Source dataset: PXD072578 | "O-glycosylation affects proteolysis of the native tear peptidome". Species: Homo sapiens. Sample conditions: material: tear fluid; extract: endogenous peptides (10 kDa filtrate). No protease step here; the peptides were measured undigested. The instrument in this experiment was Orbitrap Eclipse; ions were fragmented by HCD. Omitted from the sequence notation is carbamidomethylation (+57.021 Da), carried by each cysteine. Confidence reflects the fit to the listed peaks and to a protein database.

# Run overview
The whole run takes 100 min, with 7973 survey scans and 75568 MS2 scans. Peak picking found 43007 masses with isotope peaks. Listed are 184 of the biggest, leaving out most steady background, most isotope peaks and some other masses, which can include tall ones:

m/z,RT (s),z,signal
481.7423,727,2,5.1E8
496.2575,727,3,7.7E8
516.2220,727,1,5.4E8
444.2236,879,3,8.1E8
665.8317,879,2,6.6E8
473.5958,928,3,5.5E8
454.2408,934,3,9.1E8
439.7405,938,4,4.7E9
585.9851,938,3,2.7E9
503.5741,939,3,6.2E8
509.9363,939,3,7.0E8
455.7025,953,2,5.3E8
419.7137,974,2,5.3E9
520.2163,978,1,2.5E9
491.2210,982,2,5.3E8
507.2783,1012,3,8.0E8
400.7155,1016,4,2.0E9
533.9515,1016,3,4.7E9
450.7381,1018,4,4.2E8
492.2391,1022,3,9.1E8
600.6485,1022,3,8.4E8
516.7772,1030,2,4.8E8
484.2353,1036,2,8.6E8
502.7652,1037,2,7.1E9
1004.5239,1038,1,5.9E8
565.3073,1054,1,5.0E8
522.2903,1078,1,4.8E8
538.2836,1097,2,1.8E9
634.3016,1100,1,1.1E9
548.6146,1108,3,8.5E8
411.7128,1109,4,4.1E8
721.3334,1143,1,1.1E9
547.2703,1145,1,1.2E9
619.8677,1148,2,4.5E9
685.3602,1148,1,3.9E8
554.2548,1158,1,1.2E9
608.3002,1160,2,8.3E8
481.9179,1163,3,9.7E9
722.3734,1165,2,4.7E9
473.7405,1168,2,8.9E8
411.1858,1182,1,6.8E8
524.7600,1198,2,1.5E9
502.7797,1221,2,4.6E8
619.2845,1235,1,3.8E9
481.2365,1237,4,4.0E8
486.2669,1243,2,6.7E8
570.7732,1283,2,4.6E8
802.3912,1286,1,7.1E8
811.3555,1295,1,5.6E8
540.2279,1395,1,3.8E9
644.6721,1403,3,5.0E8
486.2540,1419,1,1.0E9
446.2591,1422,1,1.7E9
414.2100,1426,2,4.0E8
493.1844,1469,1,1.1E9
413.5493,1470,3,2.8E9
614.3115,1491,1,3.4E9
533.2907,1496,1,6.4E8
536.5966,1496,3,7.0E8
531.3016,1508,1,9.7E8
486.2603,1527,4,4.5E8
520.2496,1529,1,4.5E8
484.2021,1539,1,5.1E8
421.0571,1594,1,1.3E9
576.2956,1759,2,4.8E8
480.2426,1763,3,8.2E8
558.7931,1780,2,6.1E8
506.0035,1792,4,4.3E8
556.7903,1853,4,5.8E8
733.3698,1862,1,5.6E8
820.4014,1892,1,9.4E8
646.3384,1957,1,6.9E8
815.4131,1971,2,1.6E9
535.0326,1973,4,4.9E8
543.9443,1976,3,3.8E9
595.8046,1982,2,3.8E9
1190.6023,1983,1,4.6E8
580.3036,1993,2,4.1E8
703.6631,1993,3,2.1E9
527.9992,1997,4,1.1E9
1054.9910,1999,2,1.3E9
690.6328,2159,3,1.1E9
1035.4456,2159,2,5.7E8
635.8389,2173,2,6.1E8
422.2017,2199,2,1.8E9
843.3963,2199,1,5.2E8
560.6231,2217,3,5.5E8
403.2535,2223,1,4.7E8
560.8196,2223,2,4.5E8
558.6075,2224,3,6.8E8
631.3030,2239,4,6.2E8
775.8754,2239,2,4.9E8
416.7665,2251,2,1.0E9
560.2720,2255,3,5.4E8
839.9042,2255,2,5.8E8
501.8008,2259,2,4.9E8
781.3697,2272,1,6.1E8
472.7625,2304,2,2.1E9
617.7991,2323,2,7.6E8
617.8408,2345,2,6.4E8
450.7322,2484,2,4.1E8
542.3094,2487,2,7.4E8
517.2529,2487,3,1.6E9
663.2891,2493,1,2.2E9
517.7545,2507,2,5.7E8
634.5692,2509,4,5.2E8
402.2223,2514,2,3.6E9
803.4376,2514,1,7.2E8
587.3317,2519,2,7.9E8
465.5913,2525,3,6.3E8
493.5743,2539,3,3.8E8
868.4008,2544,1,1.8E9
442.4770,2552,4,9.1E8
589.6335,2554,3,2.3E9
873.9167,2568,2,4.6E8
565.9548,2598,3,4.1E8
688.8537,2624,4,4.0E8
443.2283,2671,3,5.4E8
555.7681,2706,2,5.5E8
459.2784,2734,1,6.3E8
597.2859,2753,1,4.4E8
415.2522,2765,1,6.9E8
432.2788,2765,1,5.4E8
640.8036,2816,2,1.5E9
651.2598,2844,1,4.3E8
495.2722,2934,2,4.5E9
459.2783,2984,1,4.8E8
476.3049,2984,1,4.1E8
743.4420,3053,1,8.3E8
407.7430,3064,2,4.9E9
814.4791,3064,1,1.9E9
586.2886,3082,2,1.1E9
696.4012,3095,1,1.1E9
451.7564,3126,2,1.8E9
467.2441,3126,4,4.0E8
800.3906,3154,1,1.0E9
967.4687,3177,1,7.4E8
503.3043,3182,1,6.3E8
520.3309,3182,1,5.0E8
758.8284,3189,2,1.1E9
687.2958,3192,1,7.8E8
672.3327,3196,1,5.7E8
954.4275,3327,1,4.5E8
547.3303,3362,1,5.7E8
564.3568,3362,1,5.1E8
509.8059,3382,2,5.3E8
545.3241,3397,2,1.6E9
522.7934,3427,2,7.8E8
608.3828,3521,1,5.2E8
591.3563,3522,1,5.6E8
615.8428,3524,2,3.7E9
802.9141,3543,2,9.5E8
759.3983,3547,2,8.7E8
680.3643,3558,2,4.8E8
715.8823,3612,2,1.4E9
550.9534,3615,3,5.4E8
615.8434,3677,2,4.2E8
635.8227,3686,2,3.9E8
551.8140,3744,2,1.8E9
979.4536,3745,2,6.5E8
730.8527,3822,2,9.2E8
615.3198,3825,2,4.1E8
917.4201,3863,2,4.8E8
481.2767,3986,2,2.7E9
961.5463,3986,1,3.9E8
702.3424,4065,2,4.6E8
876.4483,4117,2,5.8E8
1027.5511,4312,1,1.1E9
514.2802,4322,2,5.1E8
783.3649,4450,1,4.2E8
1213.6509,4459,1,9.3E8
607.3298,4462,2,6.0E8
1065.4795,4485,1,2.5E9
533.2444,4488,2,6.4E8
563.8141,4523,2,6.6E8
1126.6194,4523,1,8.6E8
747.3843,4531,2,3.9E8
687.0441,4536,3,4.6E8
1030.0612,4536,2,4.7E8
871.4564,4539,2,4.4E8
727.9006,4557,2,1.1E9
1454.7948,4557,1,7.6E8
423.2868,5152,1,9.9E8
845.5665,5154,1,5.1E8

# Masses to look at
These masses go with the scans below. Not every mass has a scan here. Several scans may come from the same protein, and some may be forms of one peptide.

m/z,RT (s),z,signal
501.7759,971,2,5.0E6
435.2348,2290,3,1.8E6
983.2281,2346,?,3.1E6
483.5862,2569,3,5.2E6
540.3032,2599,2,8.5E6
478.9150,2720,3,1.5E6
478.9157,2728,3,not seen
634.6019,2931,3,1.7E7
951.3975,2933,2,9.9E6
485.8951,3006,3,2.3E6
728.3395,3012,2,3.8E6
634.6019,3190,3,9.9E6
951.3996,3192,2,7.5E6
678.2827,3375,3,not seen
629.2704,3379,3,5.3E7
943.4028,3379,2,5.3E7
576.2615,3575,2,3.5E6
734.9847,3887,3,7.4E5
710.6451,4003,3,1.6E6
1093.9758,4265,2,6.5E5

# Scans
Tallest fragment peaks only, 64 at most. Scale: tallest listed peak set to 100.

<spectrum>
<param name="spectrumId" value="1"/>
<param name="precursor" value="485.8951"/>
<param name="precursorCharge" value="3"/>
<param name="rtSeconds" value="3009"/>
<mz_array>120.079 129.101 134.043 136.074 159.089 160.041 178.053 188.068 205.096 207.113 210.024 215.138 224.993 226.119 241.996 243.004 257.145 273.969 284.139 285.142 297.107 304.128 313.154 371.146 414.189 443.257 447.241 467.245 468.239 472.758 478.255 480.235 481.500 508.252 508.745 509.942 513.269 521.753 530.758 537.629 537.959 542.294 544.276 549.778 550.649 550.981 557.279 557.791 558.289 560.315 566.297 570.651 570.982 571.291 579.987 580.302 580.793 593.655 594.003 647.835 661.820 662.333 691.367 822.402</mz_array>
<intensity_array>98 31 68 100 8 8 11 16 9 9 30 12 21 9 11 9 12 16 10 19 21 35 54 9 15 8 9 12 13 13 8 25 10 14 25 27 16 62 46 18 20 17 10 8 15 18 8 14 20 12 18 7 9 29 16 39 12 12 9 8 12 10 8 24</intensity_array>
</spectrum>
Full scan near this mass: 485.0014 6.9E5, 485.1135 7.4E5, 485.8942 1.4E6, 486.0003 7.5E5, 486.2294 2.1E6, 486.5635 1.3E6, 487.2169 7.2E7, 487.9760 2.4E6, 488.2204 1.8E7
Best hit: KNFGLMMHTVYD (99%)
Peak assignments: 136.074 imm. Y, 120.079 imm. F, 134.043 y1+, 521.753 b9-H2O++, 530.758 b9++, 580.302 b10++, 571.291 b10-H2O++, 480.235 b8++, 822.402 b7+, 297.107 y2+, 560.315 b5+, 661.820 b11++, 226.119 b2-NH3+, 205.096 internal FG, 447.241 b4+, 691.367 b6+

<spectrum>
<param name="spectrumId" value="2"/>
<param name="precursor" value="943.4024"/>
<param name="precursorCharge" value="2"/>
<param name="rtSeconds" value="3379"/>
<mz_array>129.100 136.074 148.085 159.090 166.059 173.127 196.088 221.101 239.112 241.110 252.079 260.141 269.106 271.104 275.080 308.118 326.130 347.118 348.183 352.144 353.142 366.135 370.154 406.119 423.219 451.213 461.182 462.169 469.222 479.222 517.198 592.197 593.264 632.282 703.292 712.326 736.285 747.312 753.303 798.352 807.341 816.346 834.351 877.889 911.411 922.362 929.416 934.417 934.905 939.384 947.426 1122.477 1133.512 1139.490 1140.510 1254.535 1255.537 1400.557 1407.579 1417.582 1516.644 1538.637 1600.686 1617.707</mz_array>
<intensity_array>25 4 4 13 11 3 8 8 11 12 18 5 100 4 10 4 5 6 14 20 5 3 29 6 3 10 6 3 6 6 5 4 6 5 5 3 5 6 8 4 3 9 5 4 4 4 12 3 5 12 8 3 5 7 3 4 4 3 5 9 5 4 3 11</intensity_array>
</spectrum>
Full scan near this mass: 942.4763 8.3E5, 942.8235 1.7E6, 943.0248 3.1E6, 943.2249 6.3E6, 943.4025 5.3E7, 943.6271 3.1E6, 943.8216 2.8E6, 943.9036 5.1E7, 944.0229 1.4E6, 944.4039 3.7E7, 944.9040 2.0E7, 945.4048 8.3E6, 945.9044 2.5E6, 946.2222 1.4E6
Best hit: MHTVYDSIWCNMKSN (99%)
Peak assignments: 269.106 b2+, 370.154 b3+, 352.144 b3-H2O+, 348.183 y3+, 159.090 imm. W, 929.416 b8-H2O+, 241.110 a2+, 939.384 y7+, 1617.707 y13+, 239.112 internal HT, 451.213 b4-H2O+, 275.080 internal CN, 1417.582 y11+, 816.346 b7-H2O+, 221.101 internal HT-H2O, 753.303 y6+, 947.426 b8+, 1139.490 y9+, 747.312 b6+, 406.119 internal CNM, 461.182 y7-H2O++, 593.264 y5+, 469.222 b4+, 347.118 internal WC, 479.222 y4+, 1133.512 b9+, 260.141 internal MK, 1516.644 y12+, 834.351 b7+, 1407.579 b11+, 632.282 b5+, 736.285 y6-NH3+, 934.905 precursor-NH3++, 1255.537 y10+ isotope, 922.362 y7-NH3+, 592.197 internal WCNM, 877.889 y14++, 1254.535 y10+, 1538.637 b12+, 136.074 imm. Y, 1122.477 y9-NH3+, 1600.686 y13-NH3+, 1400.557 y11-NH3+, 934.417 precursor-H2O++

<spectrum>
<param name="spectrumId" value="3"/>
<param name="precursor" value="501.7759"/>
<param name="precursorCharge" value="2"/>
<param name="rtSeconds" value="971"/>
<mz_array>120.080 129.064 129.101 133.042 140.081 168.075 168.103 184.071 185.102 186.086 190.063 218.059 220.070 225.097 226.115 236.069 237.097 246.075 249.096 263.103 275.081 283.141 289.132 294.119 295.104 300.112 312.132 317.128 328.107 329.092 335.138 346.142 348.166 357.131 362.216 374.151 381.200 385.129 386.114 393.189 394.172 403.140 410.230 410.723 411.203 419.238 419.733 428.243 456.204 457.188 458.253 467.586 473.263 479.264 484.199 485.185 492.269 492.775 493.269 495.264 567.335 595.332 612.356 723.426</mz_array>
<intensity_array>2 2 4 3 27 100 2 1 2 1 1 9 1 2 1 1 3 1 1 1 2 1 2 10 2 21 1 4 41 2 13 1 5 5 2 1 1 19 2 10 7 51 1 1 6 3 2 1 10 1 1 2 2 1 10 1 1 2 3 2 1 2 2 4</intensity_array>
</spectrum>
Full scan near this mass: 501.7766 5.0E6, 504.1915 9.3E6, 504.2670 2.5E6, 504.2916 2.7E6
Best hit: SHRTLKNF (90%)
Peak assignments: 723.426 b6+, 419.238 b7++, 493.269 precursor-NH3++, 492.775 precursor-H2O++, 225.097 b2+, 362.216 b6++, 120.080 imm. F, 595.332 b5+, 567.335 a5+, 410.723 b7-NH3++, 410.230 b7-H2O++, 381.200 b3+, 263.103 y2-NH3+

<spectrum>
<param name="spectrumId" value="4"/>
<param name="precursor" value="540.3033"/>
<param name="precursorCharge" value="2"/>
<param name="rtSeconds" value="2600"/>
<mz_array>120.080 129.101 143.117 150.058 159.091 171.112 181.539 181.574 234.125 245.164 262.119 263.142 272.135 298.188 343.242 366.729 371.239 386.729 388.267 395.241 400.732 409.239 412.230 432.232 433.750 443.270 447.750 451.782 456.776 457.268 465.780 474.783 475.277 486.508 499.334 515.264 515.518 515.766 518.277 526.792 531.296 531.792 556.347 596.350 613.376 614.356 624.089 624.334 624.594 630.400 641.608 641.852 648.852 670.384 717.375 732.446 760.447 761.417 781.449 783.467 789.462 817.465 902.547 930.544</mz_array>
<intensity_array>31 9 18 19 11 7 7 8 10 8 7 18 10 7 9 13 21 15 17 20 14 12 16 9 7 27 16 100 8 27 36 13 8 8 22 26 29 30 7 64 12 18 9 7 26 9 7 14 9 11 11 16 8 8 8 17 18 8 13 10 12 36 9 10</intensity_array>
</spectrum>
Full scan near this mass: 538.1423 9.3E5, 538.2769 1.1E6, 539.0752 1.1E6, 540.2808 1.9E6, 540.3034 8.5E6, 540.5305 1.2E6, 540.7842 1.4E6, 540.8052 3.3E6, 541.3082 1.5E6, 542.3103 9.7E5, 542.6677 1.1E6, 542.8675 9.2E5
Best hit: RTLKNFGLM (99%)
Peak assignments: 817.465 b7+, 465.780 b8++, 120.080 imm. F, 457.268 b8-NH3++, 613.376 b5+, 499.334 b4+, 371.239 b3+, 150.058 y1+, 531.792 precursor-NH3++, 263.142 y2+, 760.447 b6+, 732.446 a6+, 531.296 precursor-H2O++, 409.239 b7++, 930.544 b8+, 343.242 a3+, 456.776 b8-H2O++, 298.188 b5-H2O++, 596.350 b5-NH3+

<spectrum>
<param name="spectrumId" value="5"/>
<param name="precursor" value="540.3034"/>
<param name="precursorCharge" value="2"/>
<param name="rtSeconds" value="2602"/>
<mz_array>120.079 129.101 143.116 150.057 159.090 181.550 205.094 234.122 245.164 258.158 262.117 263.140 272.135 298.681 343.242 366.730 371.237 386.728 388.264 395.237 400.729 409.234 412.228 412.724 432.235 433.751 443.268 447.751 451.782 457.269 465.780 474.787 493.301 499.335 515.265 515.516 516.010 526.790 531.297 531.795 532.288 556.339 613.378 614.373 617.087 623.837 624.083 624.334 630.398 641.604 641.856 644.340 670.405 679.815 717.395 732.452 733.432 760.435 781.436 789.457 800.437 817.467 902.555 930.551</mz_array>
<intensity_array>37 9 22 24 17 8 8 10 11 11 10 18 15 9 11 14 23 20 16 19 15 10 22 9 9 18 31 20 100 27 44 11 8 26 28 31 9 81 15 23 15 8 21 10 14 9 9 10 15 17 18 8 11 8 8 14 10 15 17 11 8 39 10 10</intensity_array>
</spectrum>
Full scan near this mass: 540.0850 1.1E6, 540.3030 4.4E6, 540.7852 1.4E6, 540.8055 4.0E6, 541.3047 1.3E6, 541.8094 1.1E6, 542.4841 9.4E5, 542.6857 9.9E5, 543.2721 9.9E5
The same precursor as scan 4 and at about the same time. The peaks in common include scan 4's b5+, b6+, b7+, b7++, b8+, b8++, y1+ and y2+.
Best hit: RTLKNFGLM (99%)
Peak assignments: 465.780 b8++, 817.467 b7+, 120.079 imm. F, 457.269 b8-NH3++, 499.335 b4+, 150.057 y1+, 371.237 b3+, 531.795 precursor-NH3++, 613.378 b5+, 263.140 y2+, 531.297 precursor-H2O++, 760.435 b6+, 400.729 b7-NH3++, 732.452 a6+, 258.158 b2+, 343.242 a3+, 930.551 b8+, 409.234 b7++, 902.555 a8+, 298.681 b5-NH3++, 800.437 b7-NH3+

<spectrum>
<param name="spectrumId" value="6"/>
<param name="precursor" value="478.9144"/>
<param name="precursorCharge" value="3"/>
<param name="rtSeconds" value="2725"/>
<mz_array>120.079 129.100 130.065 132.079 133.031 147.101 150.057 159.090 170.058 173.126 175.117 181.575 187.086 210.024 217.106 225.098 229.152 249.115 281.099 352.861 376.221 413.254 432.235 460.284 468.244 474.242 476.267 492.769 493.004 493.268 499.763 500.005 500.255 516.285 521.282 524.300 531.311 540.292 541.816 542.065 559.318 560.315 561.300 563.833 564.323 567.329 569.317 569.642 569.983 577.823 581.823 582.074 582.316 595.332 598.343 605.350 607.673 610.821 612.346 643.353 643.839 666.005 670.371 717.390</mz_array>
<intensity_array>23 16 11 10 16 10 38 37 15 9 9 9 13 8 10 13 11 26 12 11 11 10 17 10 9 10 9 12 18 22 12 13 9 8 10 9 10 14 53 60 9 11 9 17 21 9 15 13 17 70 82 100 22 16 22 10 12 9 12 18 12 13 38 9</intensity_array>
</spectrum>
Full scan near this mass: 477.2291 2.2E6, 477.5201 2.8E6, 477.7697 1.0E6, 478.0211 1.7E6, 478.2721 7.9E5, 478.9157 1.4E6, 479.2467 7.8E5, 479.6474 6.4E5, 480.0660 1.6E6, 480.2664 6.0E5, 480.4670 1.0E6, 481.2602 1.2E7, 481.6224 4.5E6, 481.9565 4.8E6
Best hit: SHRTLKNFGLMM (99%)
Peak assignments: 577.823 b10++, 150.057 y1+, 120.079 imm. F, 643.353 b11++, 595.332 b5+, 569.317 b10-NH3++, 225.098 b2+, 281.099 y2+, 492.769 b8++, 521.282 b9++

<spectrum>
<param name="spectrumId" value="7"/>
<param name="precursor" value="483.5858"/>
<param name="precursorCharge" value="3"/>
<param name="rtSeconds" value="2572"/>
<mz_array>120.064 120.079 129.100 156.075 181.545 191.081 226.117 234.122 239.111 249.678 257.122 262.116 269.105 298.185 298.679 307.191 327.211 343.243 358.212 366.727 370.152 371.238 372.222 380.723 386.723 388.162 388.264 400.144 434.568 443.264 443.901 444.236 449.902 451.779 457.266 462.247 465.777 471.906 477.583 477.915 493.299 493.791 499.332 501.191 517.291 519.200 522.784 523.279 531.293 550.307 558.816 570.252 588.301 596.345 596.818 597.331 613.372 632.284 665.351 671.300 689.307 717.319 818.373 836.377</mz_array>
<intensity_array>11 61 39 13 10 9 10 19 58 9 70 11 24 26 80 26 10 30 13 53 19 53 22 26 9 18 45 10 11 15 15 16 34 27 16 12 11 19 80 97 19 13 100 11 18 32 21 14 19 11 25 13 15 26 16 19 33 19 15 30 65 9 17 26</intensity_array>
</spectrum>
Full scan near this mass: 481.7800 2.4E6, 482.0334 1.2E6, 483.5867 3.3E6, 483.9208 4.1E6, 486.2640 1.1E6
Compared with scan 5, this peptide measures about 369.14 Da heavier. The peaks in common include scan 5's b3+, b4+, b5+ and b8++. Shifted by that mass: that scan's y1+ to 519.200 (y4+ here), y2+ to 632.284 (y5+ here).
Best hit: RTLKNFGLMMHT (99%)
Peak assignments: 499.332 b4+, 477.915 precursor-NH3+++, 298.679 b5-NH3++, 477.583 precursor-H2O+++, 257.122 y2+, 689.307 y6+, 120.079 imm. F, 239.111 y2-H2O+, 371.238 b3+, 613.372 b5+, 519.200 y4+, 343.243 a3+, 671.300 y6-H2O+, 298.185 b5-H2O++, 836.377 y7+, 307.191 b5++, 380.723 b6++, 596.345 b5-NH3+, 269.105 internal MH, 522.784 b9-NH3++, 531.293 b9++, 234.122 internal NF-CO, 370.152 y3-H2O+, 632.284 y5+, 388.162 y3+, 818.373 y7-H2O+, 596.818 b10++, 457.266 b8-NH3++, 588.301 b10-NH3++, 665.351 b11++, 262.116 internal NF, 501.191 y4-H2O+, 465.777 b8++, 120.064 y1+, 400.144 internal MMH

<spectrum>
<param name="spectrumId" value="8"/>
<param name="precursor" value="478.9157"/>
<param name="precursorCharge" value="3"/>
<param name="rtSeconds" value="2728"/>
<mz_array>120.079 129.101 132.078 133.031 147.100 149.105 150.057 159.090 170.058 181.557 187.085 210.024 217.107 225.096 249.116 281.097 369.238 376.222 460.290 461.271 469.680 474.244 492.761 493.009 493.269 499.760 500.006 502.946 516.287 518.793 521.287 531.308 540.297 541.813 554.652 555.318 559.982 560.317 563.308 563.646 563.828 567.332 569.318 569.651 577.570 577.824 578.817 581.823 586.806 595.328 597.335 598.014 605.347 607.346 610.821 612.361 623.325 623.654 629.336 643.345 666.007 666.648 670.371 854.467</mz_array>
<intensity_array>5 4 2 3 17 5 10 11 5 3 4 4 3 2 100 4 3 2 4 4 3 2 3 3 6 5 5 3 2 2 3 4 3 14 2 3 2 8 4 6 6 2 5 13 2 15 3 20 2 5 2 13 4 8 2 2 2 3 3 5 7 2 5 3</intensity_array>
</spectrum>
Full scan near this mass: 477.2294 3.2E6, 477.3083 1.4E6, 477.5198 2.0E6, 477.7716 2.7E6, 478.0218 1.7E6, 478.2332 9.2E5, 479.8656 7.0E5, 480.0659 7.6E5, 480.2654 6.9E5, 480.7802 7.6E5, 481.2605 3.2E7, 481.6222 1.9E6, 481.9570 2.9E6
The same precursor as scan 6 and at about the same time. Shared peaks include scan 6's b2+, b5+, b9++, b10++, b11++, y1+ and y2+.
Best hit: SHRTLKNFGLMM (90%)
Peak assignments: 577.824 b10++, 150.057 y1+, 643.345 b11++, 120.079 imm. F, 595.328 b5+, 569.318 b10-NH3++, 281.097 y2+, 521.287 b9++, 567.332 a5+, 225.096 b2+

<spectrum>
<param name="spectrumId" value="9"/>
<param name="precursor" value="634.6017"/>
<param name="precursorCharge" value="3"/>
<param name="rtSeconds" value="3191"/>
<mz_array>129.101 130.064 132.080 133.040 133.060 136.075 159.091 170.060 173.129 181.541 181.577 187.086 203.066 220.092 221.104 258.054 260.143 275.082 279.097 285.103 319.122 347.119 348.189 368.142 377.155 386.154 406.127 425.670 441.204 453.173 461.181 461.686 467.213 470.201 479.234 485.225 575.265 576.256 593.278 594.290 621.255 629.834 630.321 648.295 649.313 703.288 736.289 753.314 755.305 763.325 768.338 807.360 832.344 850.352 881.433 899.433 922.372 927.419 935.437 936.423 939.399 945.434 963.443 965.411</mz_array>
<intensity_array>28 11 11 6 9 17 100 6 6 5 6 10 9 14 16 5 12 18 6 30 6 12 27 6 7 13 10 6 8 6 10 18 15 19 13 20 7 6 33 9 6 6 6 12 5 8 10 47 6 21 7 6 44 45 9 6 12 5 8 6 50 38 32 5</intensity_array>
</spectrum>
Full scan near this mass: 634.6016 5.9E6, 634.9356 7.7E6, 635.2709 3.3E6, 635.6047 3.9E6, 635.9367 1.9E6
Against scan 2, the neutral mass is about 15.99 Da heavier. The peaks in common include that scan's y3+, y4+, y5+, y6+ and y7+. Shifted by that mass: that scan's b2+ to 285.103, b3+ to 386.154, b4+ to 485.225, b7+ to 850.352.
Best hit: M[Oxidation]HTVYDSIWCNMKSN (99%)
Peak assignments: 159.091 imm. W, 939.399 y7+, 753.314 y6+, 850.352 b7+, 832.344 b7-H2O+, 945.434 b8-H2O+, 593.278 y5+, 963.443 b8+, 285.103 b2+, 348.189 y3+, 763.325 b6+, 485.225 b4+, 470.201 y7++, 461.686 y7-NH3++, 275.082 internal CN, 136.075 imm. Y, 221.104 b2-CH4SO+, 467.213 b4-H2O+, 220.092 y2+, 386.154 b3+, 479.234 y4+, 260.143 internal MK, 347.119 internal WC, 648.295 b5+, 922.372 y7-NH3+, 461.181 y7-H2O++, 406.127 internal CNM, 736.289 y6-NH3+, 203.066 y2-NH3+, 133.060 y1+, 935.437 a8+, 703.288 b11-H2O++, 575.265 b9++, 377.155 y6++, 899.433 b8-CH4SO+, 576.256 y5-NH3+, 425.670 b7++, 368.142 b3-H2O+

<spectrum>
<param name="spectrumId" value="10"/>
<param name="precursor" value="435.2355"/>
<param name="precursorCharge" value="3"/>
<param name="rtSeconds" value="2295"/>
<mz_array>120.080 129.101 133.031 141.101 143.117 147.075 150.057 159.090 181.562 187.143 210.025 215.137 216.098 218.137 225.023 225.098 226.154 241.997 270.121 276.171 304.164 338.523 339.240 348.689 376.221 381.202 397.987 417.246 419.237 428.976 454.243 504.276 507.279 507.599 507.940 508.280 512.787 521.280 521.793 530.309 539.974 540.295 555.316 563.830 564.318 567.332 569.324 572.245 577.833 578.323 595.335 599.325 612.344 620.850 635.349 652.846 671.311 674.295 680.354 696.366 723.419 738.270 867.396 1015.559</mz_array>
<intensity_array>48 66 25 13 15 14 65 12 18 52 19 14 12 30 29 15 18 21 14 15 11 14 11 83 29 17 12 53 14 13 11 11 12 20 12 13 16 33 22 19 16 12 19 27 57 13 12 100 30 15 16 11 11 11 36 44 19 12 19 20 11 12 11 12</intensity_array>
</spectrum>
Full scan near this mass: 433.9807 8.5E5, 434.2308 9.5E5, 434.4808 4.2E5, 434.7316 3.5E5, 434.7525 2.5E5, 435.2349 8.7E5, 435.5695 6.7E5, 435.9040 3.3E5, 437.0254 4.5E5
Against scan 6, this peptide measures about 131.04 Da lighter. Shared peaks include scan 6's b2+, b5+, b9++, b10++ and y1+.
Best hit: SHRTLKNFGLM (99%)
Peak assignments: 150.057 y1+, 120.080 imm. F, 521.280 b9++, 577.833 b10++, 381.202 b3+, 595.335 b5+, 225.098 b2+, 419.237 b7++, 567.332 a5+, 540.295 y9++, 723.419 b6+

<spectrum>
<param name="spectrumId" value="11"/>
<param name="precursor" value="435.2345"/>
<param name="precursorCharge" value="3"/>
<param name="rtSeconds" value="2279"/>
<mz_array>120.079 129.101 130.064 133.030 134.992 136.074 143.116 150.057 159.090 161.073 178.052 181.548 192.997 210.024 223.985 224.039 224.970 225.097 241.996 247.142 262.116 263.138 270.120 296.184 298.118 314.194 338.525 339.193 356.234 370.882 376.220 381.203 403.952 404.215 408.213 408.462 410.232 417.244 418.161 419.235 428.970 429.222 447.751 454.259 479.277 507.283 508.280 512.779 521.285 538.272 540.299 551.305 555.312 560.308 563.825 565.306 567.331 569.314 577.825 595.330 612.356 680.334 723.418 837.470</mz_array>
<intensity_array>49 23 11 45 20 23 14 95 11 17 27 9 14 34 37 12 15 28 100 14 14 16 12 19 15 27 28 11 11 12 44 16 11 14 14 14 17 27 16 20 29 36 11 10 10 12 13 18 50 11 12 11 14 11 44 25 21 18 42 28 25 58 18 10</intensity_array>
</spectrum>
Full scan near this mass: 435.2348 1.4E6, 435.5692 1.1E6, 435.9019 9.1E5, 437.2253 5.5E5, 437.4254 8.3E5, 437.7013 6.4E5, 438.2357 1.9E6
Same precursor as scan 10 and at about the same time. The peaks in common include scan 10's b3+, b5+, b6+, b7++, b9++, b10++, y1+ and y9++.
Best hit: SHRTLKNFGLM (99%)
Peak assignments: 150.057 y1+, 521.285 b9++, 120.079 imm. F, 577.825 b10++, 429.222 precursor-H2O+++, 225.097 b2+, 595.330 b5+, 567.331 a5+, 419.235 b7++, 512.779 b9-NH3++, 723.418 b6+, 569.314 b10-NH3++, 410.232 b7-H2O++, 381.203 b3+, 263.138 y2+, 540.299 y9++, 837.470 b7+

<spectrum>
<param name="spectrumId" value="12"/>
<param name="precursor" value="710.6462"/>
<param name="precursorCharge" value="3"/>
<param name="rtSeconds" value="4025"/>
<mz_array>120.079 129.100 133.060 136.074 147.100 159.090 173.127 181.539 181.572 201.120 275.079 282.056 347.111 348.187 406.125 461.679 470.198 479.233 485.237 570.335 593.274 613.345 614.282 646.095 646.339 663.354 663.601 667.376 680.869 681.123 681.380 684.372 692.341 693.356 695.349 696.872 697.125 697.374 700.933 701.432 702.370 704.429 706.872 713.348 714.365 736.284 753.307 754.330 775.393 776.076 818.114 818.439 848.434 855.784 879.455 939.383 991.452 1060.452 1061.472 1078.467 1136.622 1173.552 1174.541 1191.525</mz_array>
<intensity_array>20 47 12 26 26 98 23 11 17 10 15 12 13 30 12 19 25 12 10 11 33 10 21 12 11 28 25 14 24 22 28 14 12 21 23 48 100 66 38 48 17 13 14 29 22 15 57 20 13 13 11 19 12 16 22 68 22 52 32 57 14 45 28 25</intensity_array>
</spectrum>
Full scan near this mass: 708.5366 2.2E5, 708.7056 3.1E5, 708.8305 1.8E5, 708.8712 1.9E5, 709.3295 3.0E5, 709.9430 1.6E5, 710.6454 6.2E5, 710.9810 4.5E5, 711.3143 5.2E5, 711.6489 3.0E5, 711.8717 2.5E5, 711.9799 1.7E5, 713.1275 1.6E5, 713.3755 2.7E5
Compared with scan 2, this peptide measures about 244.13 Da heavier. Recurring here: that scan's y3+, y4+, y5+, y6+ and y7+. Shifted by that mass: that scan's b3+ to 614.282 (b5+ here), b4+ to 713.348 (b6+ here), b6+ to 991.452 (b8+ here), b7+ to 1078.467 (b9+ here).
Best hit: LMMHTVYDSIWCNMKSN (99%)
Peak assignments: 159.090 imm. W, 939.383 y7+, 753.307 y6+, 1078.467 b9+, 1060.452 b9-H2O+, 1173.552 b10-H2O+, 593.274 y5+, 348.187 y3+, 713.348 b6+, 136.074 imm. Y, 470.198 y7++, 695.349 b6-H2O+, 991.452 b8+, 614.282 b5+, 461.679 y7-NH3++, 736.284 y6-NH3+, 479.233 y4+, 406.125 internal CNM, 133.060 y1+

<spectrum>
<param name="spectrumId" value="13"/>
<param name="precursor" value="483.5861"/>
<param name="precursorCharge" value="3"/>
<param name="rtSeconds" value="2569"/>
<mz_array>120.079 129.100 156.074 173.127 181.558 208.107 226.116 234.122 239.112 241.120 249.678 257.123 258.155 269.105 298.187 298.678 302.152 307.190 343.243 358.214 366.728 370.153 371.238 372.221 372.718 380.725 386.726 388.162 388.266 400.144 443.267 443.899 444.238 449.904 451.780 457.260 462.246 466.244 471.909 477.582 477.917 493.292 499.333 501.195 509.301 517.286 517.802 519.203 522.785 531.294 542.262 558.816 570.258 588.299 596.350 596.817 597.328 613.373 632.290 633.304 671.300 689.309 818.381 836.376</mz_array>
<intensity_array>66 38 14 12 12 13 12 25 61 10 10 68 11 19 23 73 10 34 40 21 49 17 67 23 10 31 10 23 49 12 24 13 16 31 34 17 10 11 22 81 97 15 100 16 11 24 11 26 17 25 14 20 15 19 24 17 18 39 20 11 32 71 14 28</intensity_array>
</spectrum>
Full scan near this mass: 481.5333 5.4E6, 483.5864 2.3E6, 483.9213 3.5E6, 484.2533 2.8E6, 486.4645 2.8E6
The same precursor as scan 7 and at about the same time. Recurring here: scan 7's b9++, b10++, y2+, y3+, y4+, y5+, y6+ and y7+.
Best hit: RTLKNFGLMMHT (99%)
Peak assignments: 499.333 b4+, 477.917 precursor-H2O+++ isotope, 477.582 precursor-H2O+++, 298.678 b5-NH3++, 689.309 y6+, 257.123 y2+, 371.238 b3+, 120.079 imm. F, 239.112 y2-H2O+, 343.243 a3+, 613.373 b5+, 307.190 b5++, 671.300 y6-H2O+, 380.725 b6++, 836.376 y7+, 519.203 y4+, 531.294 b9++, 596.350 b5-NH3+, 298.187 b5-H2O++, 388.162 y3+, 632.290 y5+, 588.299 b10-NH3++, 269.105 internal MH, 522.785 b9-NH3++, 596.817 b10++, 370.153 y3-H2O+, 457.260 b8-NH3++, 501.195 y4-H2O+, 400.144 internal MMH, 258.155 b2+, 302.152 internal GLM

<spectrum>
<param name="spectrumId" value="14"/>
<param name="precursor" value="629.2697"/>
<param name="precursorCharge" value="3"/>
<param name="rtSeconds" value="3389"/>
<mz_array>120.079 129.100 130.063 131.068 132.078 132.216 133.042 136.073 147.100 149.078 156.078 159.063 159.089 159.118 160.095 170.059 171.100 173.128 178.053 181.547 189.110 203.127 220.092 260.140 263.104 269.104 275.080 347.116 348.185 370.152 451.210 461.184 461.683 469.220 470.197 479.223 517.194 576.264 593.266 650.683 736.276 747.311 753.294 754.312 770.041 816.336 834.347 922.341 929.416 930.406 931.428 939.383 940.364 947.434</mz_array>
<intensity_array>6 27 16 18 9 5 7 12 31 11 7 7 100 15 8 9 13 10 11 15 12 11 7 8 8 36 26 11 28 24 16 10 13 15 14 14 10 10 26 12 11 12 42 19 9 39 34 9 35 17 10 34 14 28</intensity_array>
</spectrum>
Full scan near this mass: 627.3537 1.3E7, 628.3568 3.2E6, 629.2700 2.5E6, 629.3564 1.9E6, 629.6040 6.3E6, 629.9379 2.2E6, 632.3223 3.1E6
The same neutral mass as scan 2, in a different charge state and at about the same time. The peaks in common include scan 2's b6+, b7+, b8+, y3+, y4+, y5+, y6+ and y7+.
Best hit: MHTVYDSIWCNMKSN (99%)
Peak assignments: 159.089 imm. W, 753.294 y6+, 816.336 b7-H2O+, 269.104 b2+, 929.416 b8-H2O+, 834.347 b7+, 939.383 y7+, 947.434 b8+, 348.185 y3+, 593.266 y5+, 275.080 internal CN, 370.152 b3+, 451.210 b4-H2O+, 469.220 b4+, 479.223 y4+, 470.197 y7++, 461.683 y7-NH3++, 136.073 imm. Y, 747.311 b6+, 736.276 y6-NH3+, 347.116 internal WC, 461.184 y7-H2O++, 922.341 y7-NH3+, 160.095 imm. W isotope, 260.140 internal MK, 220.092 y2+, 133.042 imm. C(cam)

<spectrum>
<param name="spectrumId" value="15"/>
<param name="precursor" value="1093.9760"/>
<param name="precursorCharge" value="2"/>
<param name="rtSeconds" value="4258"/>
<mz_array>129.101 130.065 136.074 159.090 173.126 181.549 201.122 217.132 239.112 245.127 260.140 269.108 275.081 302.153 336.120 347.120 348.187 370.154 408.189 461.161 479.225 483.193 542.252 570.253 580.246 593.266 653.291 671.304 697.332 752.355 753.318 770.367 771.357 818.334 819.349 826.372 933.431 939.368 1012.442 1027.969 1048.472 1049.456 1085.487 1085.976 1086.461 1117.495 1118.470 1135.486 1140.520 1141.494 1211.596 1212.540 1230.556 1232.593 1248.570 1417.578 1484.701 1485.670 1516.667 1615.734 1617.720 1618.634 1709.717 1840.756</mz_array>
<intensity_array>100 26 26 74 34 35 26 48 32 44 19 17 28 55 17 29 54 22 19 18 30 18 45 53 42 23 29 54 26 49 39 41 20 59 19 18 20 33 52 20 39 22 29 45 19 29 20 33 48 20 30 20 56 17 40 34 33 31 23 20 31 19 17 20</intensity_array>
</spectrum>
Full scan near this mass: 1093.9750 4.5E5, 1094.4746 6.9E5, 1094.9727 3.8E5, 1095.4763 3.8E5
Relative to scan 12, the neutral mass is about 57.02 Da heavier. The peaks in common include scan 12's y3+, y4+, y5+ and y7+. Moved by the same mass: that scan's b5+ to 671.304 (b6+ here), b6+ to 770.367 (b7+ here), b8+ to 1048.472 (b9+ here), b9+ to 1135.486 (b10+ here).
Best hit: GLMMHTVYDSIWCNMKSN (99%)
Peak assignments: 159.090 imm. W, 1230.556 b11-H2O+, 302.153 b3+, 348.187 y3+, 671.304 b6+, 570.253 b5+, 752.355 b7-H2O+, 770.367 b7+, 1248.570 b11+, 1048.472 b9+, 1417.578 y11+, 1135.486 b10+, 939.368 y7+, 239.112 internal HT, 1617.720 y13+, 479.225 y4+, 1117.495 b10-H2O+, 653.291 b6-H2O+, 347.120 internal WC, 275.081 internal CN, 136.074 imm. Y, 593.266 y5+, 1516.667 y12+, 370.154 internal MHT, 1027.969 b17++, 933.431 b8+, 260.140 internal MK, 461.161 internal WCN, 269.108 internal MH
Likely co-fragmented peptide: SLANWMCLAKWESGYNTR [z=2] - 201.122 b2+, 826.372 y7+, 1012.442 y8+, 1484.701 y12+, 1615.734 y13+

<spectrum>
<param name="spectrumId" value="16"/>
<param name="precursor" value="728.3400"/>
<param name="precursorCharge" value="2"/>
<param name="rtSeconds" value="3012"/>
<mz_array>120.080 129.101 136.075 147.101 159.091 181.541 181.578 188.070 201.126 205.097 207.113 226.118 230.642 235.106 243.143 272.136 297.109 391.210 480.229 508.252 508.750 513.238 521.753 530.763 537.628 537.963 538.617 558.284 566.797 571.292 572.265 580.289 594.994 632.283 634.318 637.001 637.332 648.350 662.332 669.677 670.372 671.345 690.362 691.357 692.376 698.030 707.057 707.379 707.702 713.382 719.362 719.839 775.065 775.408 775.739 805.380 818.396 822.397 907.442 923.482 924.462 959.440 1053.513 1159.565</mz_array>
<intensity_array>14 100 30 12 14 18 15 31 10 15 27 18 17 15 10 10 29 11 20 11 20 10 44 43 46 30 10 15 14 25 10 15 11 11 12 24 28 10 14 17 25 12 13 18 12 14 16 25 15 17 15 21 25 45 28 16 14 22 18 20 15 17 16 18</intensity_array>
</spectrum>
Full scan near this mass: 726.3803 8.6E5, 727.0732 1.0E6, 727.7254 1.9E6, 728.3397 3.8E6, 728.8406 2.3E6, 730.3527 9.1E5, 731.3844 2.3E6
Same neutral mass as scan 1, at another charge and at about the same time. Recurring here: scan 1's b6+, b7+, b8++, b9++, b10++ and y2+.
Best hit: KNFGLMMHTVYD (99%)
Peak assignments: 521.753 b9-H2O++, 530.763 b9++, 136.075 imm. Y, 297.109 y2+, 571.292 b10-H2O++, 822.397 b7+, 719.839 precursor-NH3++, 480.229 b8++, 226.118 b2-NH3+, 1159.565 b10+, 691.357 b6+, 959.440 b8+, 805.380 b7-NH3+, 580.289 b10++, 120.080 imm. F, 243.143 b2+

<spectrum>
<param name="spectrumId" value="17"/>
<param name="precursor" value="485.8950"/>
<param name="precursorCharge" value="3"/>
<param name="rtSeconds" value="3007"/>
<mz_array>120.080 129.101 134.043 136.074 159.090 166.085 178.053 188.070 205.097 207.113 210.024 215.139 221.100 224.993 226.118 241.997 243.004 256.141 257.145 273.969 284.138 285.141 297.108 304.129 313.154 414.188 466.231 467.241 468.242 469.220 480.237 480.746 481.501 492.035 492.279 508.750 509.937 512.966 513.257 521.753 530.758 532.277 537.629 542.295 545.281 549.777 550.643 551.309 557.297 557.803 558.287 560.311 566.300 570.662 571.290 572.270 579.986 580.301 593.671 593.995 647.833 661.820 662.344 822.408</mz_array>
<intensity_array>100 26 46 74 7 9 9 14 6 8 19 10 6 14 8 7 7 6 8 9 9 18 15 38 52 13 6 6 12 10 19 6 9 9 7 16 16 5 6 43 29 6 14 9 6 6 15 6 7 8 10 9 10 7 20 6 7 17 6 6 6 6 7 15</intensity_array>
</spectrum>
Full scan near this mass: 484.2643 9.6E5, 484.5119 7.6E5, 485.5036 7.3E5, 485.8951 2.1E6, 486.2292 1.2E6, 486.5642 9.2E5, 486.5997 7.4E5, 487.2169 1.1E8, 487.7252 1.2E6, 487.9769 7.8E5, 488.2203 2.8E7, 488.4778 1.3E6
The same precursor as scan 1 and at about the same time. The peaks in common include scan 1's b5+, b7+, b8++, b9++, b10++, b11++, y1+ and y2+.
Best hit: KNFGLMMHTVYD (99%)
Peak assignments: 120.080 imm. F, 136.074 imm. Y, 134.043 y1+, 521.753 b9-H2O++, 530.758 b9++, 571.290 b10-H2O++, 480.237 b8++, 580.301 b10++, 822.408 b7+, 297.108 y2+, 469.220 internal MHTV, 560.311 b5+, 226.118 b2-NH3+, 661.820 b11++, 205.097 internal FG

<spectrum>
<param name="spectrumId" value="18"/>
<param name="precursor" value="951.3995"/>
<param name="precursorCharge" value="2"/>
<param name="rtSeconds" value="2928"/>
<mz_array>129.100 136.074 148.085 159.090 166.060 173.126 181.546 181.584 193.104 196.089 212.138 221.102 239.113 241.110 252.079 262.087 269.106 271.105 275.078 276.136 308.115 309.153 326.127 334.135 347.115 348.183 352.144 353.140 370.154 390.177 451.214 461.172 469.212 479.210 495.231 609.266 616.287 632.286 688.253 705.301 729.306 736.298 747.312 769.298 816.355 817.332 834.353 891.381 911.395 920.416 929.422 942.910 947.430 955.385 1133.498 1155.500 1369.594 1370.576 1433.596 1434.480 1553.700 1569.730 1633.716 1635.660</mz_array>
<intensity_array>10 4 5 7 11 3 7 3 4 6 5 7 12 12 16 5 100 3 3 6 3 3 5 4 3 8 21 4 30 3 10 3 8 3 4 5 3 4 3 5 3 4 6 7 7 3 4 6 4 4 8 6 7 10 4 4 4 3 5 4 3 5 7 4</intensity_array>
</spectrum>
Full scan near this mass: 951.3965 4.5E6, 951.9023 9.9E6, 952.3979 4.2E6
Compared with scan 2, the neutral mass is about 15.99 Da heavier. Shared peaks include that scan's b2+, b3+, b5+, b6+, b7+, b8+, b9+ and y3+. Shifted by that mass: scan 2's y5+ to 609.266, y6+ to 769.298, y7+ to 955.385, y9+ to 1155.500, y11+ to 1433.596.
Best hit: MHTVYDSIWCNM[Oxidation]KSN (99%)
Peak assignments: 269.106 b2+, 370.154 b3+, 352.144 b3-H2O+, 241.110 a2+, 239.113 internal HT, 955.385 y7+, 451.214 b4-H2O+, 348.183 y3+, 929.422 b8-H2O+, 159.090 imm. W, 947.430 b8+, 221.102 internal HT-H2O, 769.298 y6+, 1633.716 y13+, 891.381 y7-CH4SO+, 747.312 b6+, 276.136 internal M[Oxidation]K, 1433.596 y11+, 609.266 y5+, 705.301 y6-CH4SO+, 262.087 internal NM[Oxidation], 834.353 b7+, 1155.500 y9+, 632.286 b5+, 136.074 imm. Y, 1133.498 b9+, 1369.594 y11-CH4SO+, 495.231 y4+, 729.306 b6-H2O+, 347.115 internal WC

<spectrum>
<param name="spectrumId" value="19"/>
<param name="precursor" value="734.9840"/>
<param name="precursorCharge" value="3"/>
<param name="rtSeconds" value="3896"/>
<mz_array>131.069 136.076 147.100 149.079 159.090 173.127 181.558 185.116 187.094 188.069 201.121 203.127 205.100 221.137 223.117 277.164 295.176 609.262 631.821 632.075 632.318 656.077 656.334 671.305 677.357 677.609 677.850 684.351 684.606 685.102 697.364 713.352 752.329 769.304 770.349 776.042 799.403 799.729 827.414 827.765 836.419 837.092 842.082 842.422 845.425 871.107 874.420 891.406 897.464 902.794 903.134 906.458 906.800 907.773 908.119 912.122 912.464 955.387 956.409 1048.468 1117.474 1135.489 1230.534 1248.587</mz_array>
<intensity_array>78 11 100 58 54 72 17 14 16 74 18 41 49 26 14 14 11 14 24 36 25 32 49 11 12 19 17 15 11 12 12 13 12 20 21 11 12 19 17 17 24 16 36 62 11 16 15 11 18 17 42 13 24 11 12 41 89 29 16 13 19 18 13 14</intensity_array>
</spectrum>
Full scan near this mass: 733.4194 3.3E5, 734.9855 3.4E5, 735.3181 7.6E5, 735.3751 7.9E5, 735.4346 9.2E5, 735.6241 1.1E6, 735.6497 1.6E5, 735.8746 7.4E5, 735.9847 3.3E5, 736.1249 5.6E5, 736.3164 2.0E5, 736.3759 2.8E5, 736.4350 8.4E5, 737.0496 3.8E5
Against scan 15, the neutral mass is about 15.99 Da heavier. The peaks in common include that scan's b6+, b9+, b10+ and b11+.
Best hit: GLMMHTVYDSIWCNM[Oxidation]KSN (90%)
Peak assignments: 159.090 imm. W, 955.387 y7+, 769.304 y6+, 1135.489 b10+, 1248.587 b11+, 1048.468 b9+, 136.076 imm. Y, 671.305 b6+

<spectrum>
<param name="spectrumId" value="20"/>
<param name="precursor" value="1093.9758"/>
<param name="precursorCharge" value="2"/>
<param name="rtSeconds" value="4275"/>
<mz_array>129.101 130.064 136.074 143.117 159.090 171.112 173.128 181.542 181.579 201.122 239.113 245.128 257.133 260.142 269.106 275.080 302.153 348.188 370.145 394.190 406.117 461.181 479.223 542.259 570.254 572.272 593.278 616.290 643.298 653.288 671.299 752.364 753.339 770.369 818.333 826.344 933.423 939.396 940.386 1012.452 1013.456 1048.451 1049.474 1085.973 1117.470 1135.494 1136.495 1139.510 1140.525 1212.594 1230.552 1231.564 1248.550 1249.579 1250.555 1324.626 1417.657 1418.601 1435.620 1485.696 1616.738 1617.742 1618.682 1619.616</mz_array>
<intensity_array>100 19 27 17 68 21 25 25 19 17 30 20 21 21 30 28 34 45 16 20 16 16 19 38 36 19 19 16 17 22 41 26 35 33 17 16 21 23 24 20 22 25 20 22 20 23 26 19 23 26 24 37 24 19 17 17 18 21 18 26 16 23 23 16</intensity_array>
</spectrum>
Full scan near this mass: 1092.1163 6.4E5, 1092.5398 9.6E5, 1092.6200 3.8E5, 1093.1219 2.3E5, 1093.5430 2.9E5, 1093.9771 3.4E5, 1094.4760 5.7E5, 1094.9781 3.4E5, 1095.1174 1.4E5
Same precursor as scan 15 and at about the same time. Shared peaks include scan 15's b6+, b7+, b8+, b9+, b10+, y3+, y4+ and y5+.
Best hit: GLMMHTVYDSIWCNMKSN (99%)
Peak assignments: 159.090 imm. W, 348.188 y3+, 671.299 b6+, 542.259 a5+, 570.254 b5+, 302.153 b3+, 770.369 b7+, 136.074 imm. Y, 752.364 b7-H2O+, 1136.495 b10+ isotope, 1048.451 b9+, 1230.552 b11-H2O+, 939.396 y7+, 1135.494 b10+, 653.288 b6-H2O+, 171.112 b2+, 933.423 b8+, 1117.470 b10-H2O+, 479.223 y4+, 593.278 y5+, 1139.510 y9+, 143.117 a2+

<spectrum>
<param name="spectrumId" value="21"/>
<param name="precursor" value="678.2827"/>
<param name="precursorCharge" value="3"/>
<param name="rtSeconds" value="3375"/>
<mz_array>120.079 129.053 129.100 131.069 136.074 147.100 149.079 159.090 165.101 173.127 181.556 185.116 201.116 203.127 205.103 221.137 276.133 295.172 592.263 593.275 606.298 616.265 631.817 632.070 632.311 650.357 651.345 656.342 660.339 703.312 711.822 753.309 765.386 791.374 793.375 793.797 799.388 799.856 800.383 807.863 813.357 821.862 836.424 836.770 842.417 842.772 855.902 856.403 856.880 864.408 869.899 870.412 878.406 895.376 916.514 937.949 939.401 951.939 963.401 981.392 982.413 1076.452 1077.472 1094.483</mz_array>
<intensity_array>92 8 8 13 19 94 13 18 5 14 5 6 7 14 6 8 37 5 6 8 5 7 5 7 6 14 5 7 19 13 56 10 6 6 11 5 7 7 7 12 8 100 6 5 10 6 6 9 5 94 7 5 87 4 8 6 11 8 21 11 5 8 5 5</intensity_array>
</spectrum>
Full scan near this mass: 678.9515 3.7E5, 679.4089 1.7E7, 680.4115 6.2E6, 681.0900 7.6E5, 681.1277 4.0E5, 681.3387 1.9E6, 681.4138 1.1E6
Compared with scan 9, the neutral mass is about 131.04 Da heavier. The peaks in common include that scan's y5+, y6+ and y7+. Shifted by that mass: scan 9's b4+ to 616.265 (b5+ here), b7+ to 981.392 (b8+ here), b8+ to 1094.483 (b9+ here).
Best hit: MM[Oxidation]HTVYDSIWCNMKSN (50%) / M[Oxidation]MHTVYDSIWCNMKSN (40%)
Peak assignments (best match): 939.401 y7+, 981.392 b8+, 753.309 y6+, 593.275 y5+, 616.265 b5+, 1094.483 b9+

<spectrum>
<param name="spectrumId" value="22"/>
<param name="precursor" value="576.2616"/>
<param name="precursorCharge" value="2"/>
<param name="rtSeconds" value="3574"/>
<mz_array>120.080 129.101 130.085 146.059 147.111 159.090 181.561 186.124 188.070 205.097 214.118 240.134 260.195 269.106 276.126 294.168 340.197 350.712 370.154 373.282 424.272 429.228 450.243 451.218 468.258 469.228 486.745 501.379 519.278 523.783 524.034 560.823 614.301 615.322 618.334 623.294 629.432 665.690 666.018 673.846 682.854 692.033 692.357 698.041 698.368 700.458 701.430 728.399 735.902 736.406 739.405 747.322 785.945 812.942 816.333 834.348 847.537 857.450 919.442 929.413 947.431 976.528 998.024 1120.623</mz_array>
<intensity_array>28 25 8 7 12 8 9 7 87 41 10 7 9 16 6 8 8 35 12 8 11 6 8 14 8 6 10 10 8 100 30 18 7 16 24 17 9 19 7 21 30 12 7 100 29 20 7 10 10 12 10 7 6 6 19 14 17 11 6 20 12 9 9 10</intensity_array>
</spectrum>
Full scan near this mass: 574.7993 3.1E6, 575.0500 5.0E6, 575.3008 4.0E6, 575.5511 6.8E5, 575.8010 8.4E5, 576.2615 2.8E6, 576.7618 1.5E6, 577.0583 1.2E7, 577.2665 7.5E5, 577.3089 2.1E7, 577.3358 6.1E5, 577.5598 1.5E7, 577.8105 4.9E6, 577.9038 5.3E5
Against scan 14, this peptide measures about 734.28 Da lighter. The peaks in common include scan 14's b2+, b3+, b4+, b6+, b7+ and b8+.
Best hit: MHTVYDSIW (99%)
Peak assignments: 205.097 y1+, 929.413 b8-H2O+, 816.333 b7-H2O+, 269.106 b2+, 451.218 b4-H2O+, 834.348 b7+, 370.154 b3+, 947.431 b8+, 159.090 imm. W, 747.322 b6+, 469.228 b4+, 919.442 a8+

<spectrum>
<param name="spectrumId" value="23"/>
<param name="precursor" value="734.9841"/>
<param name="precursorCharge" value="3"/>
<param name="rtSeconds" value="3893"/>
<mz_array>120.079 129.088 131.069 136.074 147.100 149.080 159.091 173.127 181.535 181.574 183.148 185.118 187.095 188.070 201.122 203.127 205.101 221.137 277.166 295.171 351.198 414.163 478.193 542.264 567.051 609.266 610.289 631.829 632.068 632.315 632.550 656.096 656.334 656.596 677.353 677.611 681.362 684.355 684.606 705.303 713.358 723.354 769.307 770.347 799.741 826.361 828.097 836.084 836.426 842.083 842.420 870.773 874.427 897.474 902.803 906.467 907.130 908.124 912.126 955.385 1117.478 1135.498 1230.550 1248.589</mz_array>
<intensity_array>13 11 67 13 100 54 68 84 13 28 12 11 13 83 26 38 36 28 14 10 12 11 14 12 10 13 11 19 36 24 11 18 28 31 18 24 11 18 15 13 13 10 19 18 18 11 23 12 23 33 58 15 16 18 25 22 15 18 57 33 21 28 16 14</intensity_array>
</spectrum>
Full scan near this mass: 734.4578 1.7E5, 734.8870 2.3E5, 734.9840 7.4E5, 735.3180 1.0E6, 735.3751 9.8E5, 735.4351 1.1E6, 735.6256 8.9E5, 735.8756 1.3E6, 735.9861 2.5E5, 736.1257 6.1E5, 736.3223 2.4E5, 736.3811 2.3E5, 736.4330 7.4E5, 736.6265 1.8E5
Same precursor as scan 19 and at about the same time. Shared peaks include that scan's b10+, b11+, y6+ and y7+.
Best hit: GLMMHTVYDSIWCNM[Oxidation]KSN (60%)
Peak assignments: 159.091 imm. W, 955.385 y7+, 1135.498 b10+, 1117.478 b10-H2O+, 769.307 y6+, 1230.550 b11-H2O+, 478.193 y7++, 1248.589 b11+, 705.303 y6-CH4SO+, 609.266 y5+, 136.074 imm. Y

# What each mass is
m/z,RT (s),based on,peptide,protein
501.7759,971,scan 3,SHRTLKNF,SCGB2A1
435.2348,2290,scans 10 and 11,SHRTLKNFGLM,SCGB2A1
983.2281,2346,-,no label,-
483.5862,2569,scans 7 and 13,RTLKNFGLMMHT,SCGB2A1
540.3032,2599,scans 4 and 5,RTLKNFGLM,SCGB2A1
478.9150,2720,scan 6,SHRTLKNFGLMM,SCGB2A1
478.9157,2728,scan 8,SHRTLKNFGLMM,SCGB2A1
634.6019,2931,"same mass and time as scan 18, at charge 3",MHTVYDSIWCNM[Oxidation]KSN,SCGB2A1
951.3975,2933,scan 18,MHTVYDSIWCNM[Oxidation]KSN,SCGB2A1
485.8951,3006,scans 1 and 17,KNFGLMMHTVYD,SCGB2A1
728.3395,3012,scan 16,KNFGLMMHTVYD,SCGB2A1
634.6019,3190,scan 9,M[Oxidation]HTVYDSIWCNMKSN,SCGB2A1
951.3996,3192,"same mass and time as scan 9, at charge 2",M[Oxidation]HTVYDSIWCNMKSN,SCGB2A1
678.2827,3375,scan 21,MM[Oxidation]HTVYDSIWCNMKSN (site uncertain),SCGB2A1
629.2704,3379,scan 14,MHTVYDSIWCNMKSN,SCGB2A1
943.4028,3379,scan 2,MHTVYDSIWCNMKSN,SCGB2A1
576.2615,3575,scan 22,MHTVYDSIW,SCGB2A1
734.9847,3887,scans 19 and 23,GLMMHTVYDSIWCNM[Oxidation]KSN,SCGB2A1
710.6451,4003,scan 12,LMMHTVYDSIWCNMKSN,SCGB2A1
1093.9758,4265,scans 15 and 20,GLMMHTVYDSIWCNMKSN,SCGB2A1

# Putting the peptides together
- Scans 1, 2, 3, 4, 5, 6, 7, 8, 9, 10, 11, 12, 13, 14, 15, 16, 17, 18, 19, 20, 21 and 22: 11 peptides of Mammaglobin-B (SCGB2A1, O75556). These scans cover residues 70-95 of its 95 residues. Scan 23 may belong here too.